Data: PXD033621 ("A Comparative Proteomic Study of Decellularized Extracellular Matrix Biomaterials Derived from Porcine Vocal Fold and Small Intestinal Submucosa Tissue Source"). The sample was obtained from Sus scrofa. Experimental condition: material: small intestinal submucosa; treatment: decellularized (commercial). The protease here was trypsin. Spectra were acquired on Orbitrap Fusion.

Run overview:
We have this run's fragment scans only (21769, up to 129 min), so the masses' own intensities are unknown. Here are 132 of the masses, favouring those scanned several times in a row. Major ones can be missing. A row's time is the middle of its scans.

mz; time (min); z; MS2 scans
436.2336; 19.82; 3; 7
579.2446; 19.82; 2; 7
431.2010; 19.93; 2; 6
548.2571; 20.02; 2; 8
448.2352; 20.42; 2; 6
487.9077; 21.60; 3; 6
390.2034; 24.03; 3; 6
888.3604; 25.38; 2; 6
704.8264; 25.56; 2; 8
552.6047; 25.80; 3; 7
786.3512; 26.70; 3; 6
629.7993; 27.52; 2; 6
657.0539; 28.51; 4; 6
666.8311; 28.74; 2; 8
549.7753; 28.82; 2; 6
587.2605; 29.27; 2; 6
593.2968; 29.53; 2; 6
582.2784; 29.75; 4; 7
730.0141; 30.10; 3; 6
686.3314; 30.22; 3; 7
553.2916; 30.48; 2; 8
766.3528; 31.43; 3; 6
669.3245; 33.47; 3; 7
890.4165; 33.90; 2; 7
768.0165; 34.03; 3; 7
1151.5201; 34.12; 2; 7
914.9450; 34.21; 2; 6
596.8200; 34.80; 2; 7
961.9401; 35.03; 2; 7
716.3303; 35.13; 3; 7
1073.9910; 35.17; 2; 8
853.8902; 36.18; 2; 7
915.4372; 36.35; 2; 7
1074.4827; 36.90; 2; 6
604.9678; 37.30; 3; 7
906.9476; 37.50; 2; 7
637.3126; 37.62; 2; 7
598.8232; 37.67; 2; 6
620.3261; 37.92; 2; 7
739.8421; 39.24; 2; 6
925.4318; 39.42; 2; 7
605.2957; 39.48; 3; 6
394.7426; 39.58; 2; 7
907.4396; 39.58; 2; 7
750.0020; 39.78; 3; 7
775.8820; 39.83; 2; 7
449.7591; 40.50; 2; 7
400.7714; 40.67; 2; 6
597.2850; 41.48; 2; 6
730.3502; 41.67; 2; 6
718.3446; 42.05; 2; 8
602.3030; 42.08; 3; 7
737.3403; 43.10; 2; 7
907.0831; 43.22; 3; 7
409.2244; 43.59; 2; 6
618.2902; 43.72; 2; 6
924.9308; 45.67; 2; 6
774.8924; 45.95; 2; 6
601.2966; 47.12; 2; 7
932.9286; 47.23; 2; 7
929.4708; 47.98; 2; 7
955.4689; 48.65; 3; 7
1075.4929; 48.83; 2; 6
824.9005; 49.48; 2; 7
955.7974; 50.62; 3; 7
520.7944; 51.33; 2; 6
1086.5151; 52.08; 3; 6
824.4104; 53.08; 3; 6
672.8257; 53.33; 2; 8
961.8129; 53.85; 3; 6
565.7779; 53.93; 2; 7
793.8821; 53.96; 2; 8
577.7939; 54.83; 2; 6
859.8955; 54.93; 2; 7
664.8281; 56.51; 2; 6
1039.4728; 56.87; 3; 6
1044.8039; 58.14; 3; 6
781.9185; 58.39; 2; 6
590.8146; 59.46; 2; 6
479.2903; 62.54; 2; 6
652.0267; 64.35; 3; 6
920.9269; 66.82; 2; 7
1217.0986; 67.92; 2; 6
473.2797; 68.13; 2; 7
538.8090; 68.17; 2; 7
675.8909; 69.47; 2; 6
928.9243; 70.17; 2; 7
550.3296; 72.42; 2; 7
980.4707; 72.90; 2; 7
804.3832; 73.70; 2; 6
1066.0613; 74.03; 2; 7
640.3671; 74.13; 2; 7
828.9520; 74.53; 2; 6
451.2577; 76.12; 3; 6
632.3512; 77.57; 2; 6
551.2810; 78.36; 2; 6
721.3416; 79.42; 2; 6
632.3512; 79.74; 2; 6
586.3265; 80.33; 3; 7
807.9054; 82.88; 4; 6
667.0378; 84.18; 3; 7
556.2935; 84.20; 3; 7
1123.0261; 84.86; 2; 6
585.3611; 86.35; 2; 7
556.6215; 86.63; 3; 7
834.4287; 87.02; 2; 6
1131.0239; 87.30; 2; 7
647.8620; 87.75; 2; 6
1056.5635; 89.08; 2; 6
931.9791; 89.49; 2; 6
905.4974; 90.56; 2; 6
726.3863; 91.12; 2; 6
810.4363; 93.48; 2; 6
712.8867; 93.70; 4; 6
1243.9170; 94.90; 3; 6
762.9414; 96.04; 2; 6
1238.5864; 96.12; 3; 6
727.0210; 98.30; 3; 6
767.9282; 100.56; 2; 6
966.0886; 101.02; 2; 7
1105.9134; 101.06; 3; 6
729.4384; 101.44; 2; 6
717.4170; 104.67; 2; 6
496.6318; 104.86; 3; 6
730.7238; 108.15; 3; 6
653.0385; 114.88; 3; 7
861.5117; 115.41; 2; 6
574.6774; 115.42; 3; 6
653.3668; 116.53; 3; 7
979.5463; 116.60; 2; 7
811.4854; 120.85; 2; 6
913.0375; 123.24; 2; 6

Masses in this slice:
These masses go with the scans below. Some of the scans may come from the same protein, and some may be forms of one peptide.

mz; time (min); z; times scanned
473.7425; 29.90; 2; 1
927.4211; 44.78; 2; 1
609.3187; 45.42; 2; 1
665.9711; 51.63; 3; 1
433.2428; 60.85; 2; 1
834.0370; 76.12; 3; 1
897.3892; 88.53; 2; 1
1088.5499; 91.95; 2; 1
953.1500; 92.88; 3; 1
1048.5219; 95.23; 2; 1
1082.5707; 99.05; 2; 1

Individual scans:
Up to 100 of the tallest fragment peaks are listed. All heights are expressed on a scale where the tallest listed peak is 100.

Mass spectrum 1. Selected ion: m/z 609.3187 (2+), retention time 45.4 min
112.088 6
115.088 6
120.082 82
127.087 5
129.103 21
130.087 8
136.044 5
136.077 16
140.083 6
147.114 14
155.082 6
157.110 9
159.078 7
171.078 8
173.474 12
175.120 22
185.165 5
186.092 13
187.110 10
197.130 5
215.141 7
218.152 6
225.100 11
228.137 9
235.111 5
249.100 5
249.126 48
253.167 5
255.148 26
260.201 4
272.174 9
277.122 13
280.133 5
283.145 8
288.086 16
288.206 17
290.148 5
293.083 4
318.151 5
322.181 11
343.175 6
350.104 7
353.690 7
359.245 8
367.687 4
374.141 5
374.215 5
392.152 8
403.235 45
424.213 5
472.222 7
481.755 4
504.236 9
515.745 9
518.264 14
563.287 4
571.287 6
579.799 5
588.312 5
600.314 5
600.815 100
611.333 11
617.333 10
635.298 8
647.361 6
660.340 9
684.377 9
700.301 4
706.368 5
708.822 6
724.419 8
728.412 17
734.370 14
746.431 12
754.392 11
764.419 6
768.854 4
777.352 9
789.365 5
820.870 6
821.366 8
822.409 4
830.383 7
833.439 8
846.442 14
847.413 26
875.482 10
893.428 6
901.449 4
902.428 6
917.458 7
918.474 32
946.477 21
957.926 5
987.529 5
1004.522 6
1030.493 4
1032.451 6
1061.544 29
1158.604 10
Interpretation: RGEEVLM[Dioxidation]VPR - fairly confident
Source protein: Alpha-1-B glycoprotein (A0A8D1N9D4)
Interpreted peaks: 175.12 is y1, 272.17 is y2, 647.36 is y5, 746.43 is y6, 875.48 is y7, 1004.52 is y8, 1061.54 is y9, 343.18 is b3, 472.22 is b4, 571.29 is b5, 684.38 is b6, 847.41 is b7, 424.21 is b7++, 946.48 is b8, 157.11 is y1-H2O, 255.15 is y2-NH3, 830.38 is b7-NH3, 600.31 is prec-H2O++, 600.82 is prec-NH3++, 112.09 is imm(R-NH3)

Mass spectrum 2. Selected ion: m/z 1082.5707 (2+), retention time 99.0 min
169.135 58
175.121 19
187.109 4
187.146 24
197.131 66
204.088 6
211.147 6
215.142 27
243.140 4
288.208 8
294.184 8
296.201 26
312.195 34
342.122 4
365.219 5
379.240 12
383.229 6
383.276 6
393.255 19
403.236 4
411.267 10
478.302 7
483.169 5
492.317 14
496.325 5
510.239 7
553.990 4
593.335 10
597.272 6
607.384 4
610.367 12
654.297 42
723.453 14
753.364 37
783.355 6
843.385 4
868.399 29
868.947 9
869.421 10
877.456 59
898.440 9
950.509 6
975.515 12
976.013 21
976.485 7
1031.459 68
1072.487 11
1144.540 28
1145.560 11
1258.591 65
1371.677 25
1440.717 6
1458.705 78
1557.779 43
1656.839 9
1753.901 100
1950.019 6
Interpretation: TLPVPVVSLNIYDVGSTAM[Dioxidation]R - fairly confident
Source protein: Collagen alpha-1(XII) chain (COL12A1, A0A8D1QHX8)
Interpreted peaks: 175.12 is y1, 510.24 is y4, 597.27 is y5, 654.30 is y6, 753.36 is y7, 868.40 is y8, 1031.46 is y9, 1144.54 is y10, 1258.59 is y11, 1371.68 is y12, 1458.71 is y13, 1557.78 is y14, 1656.84 is y15, 1753.90 is y16, 877.46 is y16++, 1950.02 is y18, 975.52 is y18++, 215.14 is b2, 312.20 is b3, 411.27 is b4, 607.38 is b6, 1440.72 is y13-H2O, 868.95 is y16-NH3++, 197.13 is b2-H2O, 294.18 is b3-H2O, 393.26 is b4-H2O, 187.15 is a2, 187.11 is VS internal, 211.15 is LP internal, 296.20 is VPV internal, 610.37 is PVVSLN internal, 976.01 is y18++ isotope

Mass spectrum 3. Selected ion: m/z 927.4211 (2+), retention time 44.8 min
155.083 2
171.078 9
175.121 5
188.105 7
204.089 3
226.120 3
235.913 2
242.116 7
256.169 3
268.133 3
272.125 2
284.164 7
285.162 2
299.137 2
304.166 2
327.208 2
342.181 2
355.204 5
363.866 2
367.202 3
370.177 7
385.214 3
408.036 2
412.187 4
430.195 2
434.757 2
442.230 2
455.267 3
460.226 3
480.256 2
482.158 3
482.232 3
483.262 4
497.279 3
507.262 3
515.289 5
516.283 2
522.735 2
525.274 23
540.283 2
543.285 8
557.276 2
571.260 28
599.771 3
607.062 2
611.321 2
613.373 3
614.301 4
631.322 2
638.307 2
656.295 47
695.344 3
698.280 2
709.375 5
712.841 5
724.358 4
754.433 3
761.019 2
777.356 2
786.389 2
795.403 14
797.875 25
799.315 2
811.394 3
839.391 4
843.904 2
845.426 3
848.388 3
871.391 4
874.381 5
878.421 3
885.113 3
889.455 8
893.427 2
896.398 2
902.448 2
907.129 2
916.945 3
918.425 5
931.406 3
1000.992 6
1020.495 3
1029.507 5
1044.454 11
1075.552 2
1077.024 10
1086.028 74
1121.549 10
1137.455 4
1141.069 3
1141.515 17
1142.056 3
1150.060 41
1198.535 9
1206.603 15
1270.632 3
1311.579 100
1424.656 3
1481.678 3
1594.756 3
Interpretation: TGTP[Oxidation]GLP[Oxidation]GPP[Oxidation]GP[Oxidation]M[Oxidation]GPP[Oxidation]GDR - leaning
Source protein: Collagen alpha-1(XII) chain (COL12A1, A0A8D1QHX8), if the peptide is right
Interpreted peaks: 175.12 is y1, 460.23 is y4, 557.28 is y5, 614.30 is y6, 874.38 is y8, 931.41 is y9, 1044.45 is y10, 522.74 is y10++, 1141.52 is y11, 571.26 is y11++, 1198.54 is y12, 599.77 is y12++, 1311.58 is y13, 656.30 is y13++, 1424.66 is y14, 712.84 is y14++, 1481.68 is y15, 1594.76 is y16, 797.88 is y16++, 848.39 is y17++, 430.20 is b5, 543.29 is b6, 839.39 is y17-H2O++, 242.12 is b3-H2O, 412.19 is b5-H2O, 525.27 is b6-H2O, 695.34 is b8-H2O, 515.29 is a6, 918.43 is prec-H2O++, 155.08 is GP internal, 171.08 is P[Oxidation]G internal, 268.13 is P[Oxidation]GP internal, 284.16 is P[Oxidation]GL internal, 385.21 is TP[Oxidation]GL internal

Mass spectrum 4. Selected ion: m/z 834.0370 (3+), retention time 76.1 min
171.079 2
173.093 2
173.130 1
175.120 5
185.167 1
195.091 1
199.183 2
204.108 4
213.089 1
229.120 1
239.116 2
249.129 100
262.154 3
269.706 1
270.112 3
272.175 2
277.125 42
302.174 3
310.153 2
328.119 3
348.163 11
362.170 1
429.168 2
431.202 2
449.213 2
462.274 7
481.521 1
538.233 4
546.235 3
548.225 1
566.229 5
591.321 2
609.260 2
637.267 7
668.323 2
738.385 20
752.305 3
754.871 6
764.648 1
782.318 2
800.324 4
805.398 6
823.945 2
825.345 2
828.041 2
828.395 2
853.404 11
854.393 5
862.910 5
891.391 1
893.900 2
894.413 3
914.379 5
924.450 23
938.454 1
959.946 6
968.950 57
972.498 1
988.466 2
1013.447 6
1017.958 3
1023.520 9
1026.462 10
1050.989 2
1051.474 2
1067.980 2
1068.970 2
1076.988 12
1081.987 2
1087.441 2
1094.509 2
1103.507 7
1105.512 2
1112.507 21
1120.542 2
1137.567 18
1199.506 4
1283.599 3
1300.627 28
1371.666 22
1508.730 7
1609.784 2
Interpretation: none found

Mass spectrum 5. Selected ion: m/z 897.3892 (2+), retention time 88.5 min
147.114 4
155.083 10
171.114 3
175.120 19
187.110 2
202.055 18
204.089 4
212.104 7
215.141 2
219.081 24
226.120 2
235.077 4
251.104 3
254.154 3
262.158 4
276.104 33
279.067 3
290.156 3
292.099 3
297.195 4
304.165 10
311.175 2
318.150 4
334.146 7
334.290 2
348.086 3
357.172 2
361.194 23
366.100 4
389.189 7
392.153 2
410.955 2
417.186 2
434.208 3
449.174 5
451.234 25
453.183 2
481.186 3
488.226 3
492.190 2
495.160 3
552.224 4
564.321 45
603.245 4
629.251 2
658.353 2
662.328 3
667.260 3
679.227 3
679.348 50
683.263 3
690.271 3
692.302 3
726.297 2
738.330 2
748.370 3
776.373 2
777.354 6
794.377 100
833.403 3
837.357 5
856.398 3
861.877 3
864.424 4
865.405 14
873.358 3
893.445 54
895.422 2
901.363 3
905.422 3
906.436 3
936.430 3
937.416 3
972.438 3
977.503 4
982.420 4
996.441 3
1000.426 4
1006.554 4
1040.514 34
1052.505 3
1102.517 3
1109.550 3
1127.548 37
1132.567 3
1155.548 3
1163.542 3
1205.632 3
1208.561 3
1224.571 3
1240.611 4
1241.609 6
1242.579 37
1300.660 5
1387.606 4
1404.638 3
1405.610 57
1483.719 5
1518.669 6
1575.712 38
Interpretation: unknown

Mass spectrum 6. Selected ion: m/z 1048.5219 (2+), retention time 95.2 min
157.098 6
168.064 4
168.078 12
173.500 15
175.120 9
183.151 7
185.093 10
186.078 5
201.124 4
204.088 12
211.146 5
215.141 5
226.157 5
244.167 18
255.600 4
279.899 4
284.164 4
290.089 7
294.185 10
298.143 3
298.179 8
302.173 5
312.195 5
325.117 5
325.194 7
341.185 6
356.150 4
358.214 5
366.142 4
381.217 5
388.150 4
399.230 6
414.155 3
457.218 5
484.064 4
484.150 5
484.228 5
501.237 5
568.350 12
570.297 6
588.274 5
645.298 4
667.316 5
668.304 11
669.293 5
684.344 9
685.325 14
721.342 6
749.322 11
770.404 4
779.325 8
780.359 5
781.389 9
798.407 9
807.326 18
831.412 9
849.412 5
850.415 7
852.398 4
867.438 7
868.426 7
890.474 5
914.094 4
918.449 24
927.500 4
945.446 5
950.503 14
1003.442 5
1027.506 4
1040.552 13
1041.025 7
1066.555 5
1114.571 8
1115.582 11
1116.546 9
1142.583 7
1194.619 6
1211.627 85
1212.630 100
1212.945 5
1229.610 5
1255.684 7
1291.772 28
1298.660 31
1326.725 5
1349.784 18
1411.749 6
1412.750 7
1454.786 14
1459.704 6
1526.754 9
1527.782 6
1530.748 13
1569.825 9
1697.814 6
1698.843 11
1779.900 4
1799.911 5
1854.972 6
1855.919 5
Interpretation: SPITGNDLSPPVSFNLM[Dioxidation]FK - fairly confident
Source protein: Glycine--tRNA ligase (A0A480SFR1)
Interpreted peaks: 294.19 is y2, 457.22 is y3, 684.34 is y5, 831.41 is y6, 918.45 is y7, 1114.57 is y9, 1211.63 is y10, 1298.66 is y11, 1411.75 is y12, 1697.81 is y15, 849.41 is y15++, 185.09 is b2, 298.18 is b3, 399.23 is b4, 570.30 is b6, 685.33 is b7, 798.41 is b8, 1526.75 is b15, 1194.62 is y10-NH3, 381.22 is b4-H2O, 667.32 is b7-H2O, 668.30 is b7-NH3, 781.39 is b8-NH3, 867.44 is b9-H2O, 868.43 is b9-NH3, 157.10 is a2, 284.16 is PVS internal, 312.20 is PIT internal, 388.15 is TGND internal, 1115.58 is y9 isotope, 1212.63 is y10 isotope, 1412.75 is y12 isotope

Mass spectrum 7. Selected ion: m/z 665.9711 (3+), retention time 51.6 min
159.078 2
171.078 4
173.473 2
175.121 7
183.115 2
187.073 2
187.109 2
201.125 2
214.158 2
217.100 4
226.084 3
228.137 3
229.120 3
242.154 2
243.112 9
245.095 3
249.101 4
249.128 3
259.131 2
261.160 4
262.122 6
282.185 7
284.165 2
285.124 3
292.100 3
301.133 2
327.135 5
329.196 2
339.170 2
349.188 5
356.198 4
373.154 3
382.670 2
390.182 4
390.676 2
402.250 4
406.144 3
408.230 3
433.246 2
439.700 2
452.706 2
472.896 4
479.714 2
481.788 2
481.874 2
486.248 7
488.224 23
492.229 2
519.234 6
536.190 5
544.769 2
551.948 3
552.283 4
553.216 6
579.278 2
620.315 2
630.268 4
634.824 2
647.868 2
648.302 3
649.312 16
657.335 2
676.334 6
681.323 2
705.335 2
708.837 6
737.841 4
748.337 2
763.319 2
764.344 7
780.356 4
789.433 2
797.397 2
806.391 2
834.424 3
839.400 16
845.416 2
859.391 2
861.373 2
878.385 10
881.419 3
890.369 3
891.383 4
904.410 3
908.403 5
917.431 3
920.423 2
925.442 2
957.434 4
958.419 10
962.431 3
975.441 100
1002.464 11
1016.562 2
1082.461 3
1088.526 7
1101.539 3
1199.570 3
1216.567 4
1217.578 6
Interpretation: no reliable match

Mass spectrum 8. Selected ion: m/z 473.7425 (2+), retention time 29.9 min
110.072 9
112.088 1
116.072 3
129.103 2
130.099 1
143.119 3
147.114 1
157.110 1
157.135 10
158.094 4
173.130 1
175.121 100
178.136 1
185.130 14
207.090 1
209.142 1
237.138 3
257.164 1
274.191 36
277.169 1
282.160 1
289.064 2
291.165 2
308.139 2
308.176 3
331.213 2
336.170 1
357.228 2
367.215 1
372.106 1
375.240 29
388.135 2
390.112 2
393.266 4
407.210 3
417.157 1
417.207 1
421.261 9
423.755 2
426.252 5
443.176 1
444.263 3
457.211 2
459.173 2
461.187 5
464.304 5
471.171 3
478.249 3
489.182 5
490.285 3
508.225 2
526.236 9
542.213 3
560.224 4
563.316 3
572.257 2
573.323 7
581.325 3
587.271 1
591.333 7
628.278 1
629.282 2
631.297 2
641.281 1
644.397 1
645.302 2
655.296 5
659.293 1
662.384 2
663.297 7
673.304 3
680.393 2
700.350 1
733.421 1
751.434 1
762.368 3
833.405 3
Interpretation: IAVHC[Trioxidation]TVR - fairly confident
Source protein: Large ribosomal subunit protein uL5 (A0A8D1L2V0)
Interpreted peaks: 175.12 is y1, 274.19 is y2, 375.24 is y3, 526.24 is y4, 663.30 is y5, 762.37 is y6, 833.41 is y7, 417.21 is y7++, 185.13 is b2, 421.26 is b4, 572.26 is b5, 673.30 is b6, 157.11 is y1-H2O, 158.09 is y1-NH3, 257.16 is y2-NH3, 357.23 is y3-H2O, 508.23 is y4-H2O, 655.30 is b6-H2O, 157.14 is a2, 393.27 is a4, 209.14 is VH-CO internal, 237.14 is VH internal, 289.06 is HC[Trioxidation] internal, 308.18 is AVH internal, 388.14 is VHC[Trioxidation] internal, 390.11 is HC[Trioxidation]T internal, 459.17 is AVHC[Trioxidation] internal, 489.18 is VHC[Trioxidation]T internal, 110.07 is imm(H), 112.09 is imm(R-NH3)

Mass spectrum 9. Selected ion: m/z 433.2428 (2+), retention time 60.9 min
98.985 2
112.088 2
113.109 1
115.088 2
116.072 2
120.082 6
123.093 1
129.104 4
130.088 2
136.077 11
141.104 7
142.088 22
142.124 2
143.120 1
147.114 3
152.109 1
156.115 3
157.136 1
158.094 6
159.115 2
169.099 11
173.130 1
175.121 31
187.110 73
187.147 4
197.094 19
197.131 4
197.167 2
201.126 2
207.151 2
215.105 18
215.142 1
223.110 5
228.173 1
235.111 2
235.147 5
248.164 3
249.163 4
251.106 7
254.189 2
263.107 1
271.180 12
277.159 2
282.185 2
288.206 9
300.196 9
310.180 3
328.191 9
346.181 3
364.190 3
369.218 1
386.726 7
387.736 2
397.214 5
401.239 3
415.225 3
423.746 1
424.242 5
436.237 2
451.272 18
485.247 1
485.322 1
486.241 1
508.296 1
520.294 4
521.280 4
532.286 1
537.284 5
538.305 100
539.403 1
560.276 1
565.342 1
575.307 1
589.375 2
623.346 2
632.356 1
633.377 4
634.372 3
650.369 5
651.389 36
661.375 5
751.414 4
Interpretation: [Formyl]-LSVSYLR - fairly confident
Source protein: Aryl hydrocarbon receptor (AHR, A0A8D1QSJ6)
Interpreted peaks: 175.12 is y1, 288.21 is y2, 451.27 is y3, 538.31 is y4, 142.09 is b1, 328.19 is b3, 415.23 is b4, 158.09 is y1-NH3, 271.18 is y2-NH3, 520.29 is y4-H2O, 521.28 is y4-NH3, 310.18 is b3-H2O, 397.21 is b4-H2O, 560.28 is b5-H2O, 201.13 is a2, 300.20 is a3, 424.24 is prec-H2O++, 159.12 is SV-CO internal, 169.10 is SV-H2O internal, 187.11 is SV internal, 223.11 is SY-CO internal, 249.16 is YL-CO internal, 251.11 is SY internal, 277.16 is YL internal, 346.18 is SYL-H2O internal, 364.19 is SYL internal, 112.09 is imm(R-NH3), 136.08 is imm(Y)

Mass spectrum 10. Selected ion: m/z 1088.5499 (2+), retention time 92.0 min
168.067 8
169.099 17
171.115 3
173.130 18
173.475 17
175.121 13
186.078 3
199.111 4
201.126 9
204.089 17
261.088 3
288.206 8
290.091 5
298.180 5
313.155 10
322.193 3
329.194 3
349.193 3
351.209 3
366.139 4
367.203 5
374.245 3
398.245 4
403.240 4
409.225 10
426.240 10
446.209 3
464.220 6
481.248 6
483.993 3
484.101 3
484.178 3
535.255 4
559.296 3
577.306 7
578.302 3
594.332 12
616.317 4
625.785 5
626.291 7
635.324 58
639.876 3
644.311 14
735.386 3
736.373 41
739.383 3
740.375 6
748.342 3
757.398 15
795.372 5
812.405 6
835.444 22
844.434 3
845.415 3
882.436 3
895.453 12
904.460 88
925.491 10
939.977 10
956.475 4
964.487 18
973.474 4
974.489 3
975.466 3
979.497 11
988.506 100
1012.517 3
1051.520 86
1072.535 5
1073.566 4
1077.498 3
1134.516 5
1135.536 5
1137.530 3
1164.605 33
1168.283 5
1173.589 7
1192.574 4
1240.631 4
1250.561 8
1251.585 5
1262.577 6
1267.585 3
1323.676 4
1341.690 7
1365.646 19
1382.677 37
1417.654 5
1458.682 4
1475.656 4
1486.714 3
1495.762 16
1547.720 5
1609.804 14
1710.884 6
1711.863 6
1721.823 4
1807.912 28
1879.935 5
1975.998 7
Interpretation: TVPAPTNLW[Dioxidation]ISEVTPESFR - fairly confident
Source protein: Collagen alpha-1(XII) chain (COL12A1, A0A8D1QHX8)
Interpreted peaks: 175.12 is y1, 322.19 is y2, 409.23 is y3, 635.32 is y5, 736.37 is y6, 835.44 is y7, 964.49 is y8, 1051.52 is y9, 1164.61 is y10, 1382.68 is y11, 1495.76 is y12, 1609.80 is y13, 1807.91 is y15, 904.46 is y15++, 939.98 is y16++, 1976.00 is y17, 988.51 is y17++, 201.13 is b2, 298.18 is b3, 1012.52 is b9, 1341.69 is b12, 1365.65 is y11-NH3, 739.38 is y12-H2O++, 895.45 is y15-H2O++, 979.50 is y17-H2O++, 351.21 is b4-H2O, 1323.68 is b12-H2O, 173.13 is a2, 169.10 is PA internal, 171.12 is PT-CO internal, 199.11 is PT internal, 313.16 is PTN internal, 367.20 is PAPT internal, 426.24 is PTNL internal, 446.21 is NLW[Dioxidation] internal, 481.25 is PAPTN internal, 559.30 is NLW[Dioxidation]I internal, 594.33 is PAPTNL internal, 644.31 is PTNLW[Dioxidation] internal, 757.40 is PTNLW[Dioxidation]I internal

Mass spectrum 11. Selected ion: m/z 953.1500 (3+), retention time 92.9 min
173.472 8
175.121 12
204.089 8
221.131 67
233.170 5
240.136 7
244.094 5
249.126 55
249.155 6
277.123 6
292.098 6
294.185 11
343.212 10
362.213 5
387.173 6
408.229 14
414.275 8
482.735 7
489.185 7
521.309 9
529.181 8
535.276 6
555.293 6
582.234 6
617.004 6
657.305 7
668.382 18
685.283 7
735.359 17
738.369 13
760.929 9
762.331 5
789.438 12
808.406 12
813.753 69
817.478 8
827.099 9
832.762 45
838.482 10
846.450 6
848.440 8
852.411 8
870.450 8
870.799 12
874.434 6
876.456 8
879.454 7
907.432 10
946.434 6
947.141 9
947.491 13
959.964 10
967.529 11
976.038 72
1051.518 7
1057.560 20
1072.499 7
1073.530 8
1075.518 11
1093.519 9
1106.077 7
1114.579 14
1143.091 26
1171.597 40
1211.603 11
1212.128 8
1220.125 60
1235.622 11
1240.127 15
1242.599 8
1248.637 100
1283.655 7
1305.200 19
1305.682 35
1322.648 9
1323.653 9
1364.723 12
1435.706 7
Interpretation: TFIGPGGNM[Dioxidation]PGYLRPETAQGIFLNFK - fairly confident
Source protein: Glycine--tRNA ligase (A0A480SFR1)
Interpreted peaks: 294.19 is y2, 408.23 is y3, 521.31 is y4, 668.38 is y5, 838.48 is y7, 1364.72 is y12, 760.93 is y13++, 817.48 is y14++, 976.04 is y17++, 1057.56 is y18++, 1114.58 is y19++, 1143.09 is y20++, 1171.60 is y21++, 1220.13 is y22++, 1248.64 is y23++, 832.76 is y23+++, 1305.20 is y24++, 870.45 is y24+++, 249.13 is b2, 362.21 is b3, 967.53 is y17-NH3++, 1106.08 is y19-NH3++, 1211.60 is y22-NH3++, 1240.13 is y23-NH3++, 555.29 is b6-H2O, 738.37 is b14-H2O++, 221.13 is a2, 947.49 is prec-NH3+++, 489.19 is PGGNM[Dioxidation] internal

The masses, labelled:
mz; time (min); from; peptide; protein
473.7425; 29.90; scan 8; IAVHC[Trioxidation]TVR; Large ribosomal subunit protein uL5 (A0A8D1L2V0)
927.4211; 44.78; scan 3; TGTP[Oxidation]GLP[Oxidation]GPP[Oxidation]GP[Oxidation]M[Oxidation]GPP[Oxidation]GDR (uncertain); COL12A1, if the peptide is right
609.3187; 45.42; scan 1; RGEEVLM[Dioxidation]VPR; Alpha-1-B glycoprotein (A0A8D1N9D4)
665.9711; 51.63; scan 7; no label; -
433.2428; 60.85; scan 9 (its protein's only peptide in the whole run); [Formyl]-LSVSYLR; AHR (rests on one peptide)
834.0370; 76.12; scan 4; no label; -
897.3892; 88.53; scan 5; no label; -
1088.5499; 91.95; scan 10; TVPAPTNLW[Dioxidation]ISEVTPESFR; COL12A1
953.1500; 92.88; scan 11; TFIGPGGNM[Dioxidation]PGYLRPETAQGIFLNFK; Glycine--tRNA ligase (A0A480SFR1)
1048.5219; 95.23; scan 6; SPITGNDLSPPVSFNLM[Dioxidation]FK; Glycine--tRNA ligase (A0A480SFR1)
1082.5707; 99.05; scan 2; TLPVPVVSLNIYDVGSTAM[Dioxidation]R; COL12A1

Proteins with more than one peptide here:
- Scans 2 and 10: 2 peptides of Collagen alpha-1(XII) chain (COL12A1, A0A8D1QHX8). These scans cover residues 1473-1492 and 1655-1673 of its 3065 residues. Scan 3 may belong here too.
- Scans 6 and 11: 2 peptides of Glycine--tRNA ligase (A0A480SFR1). These scans cover residues 268-312 of its 754 residues.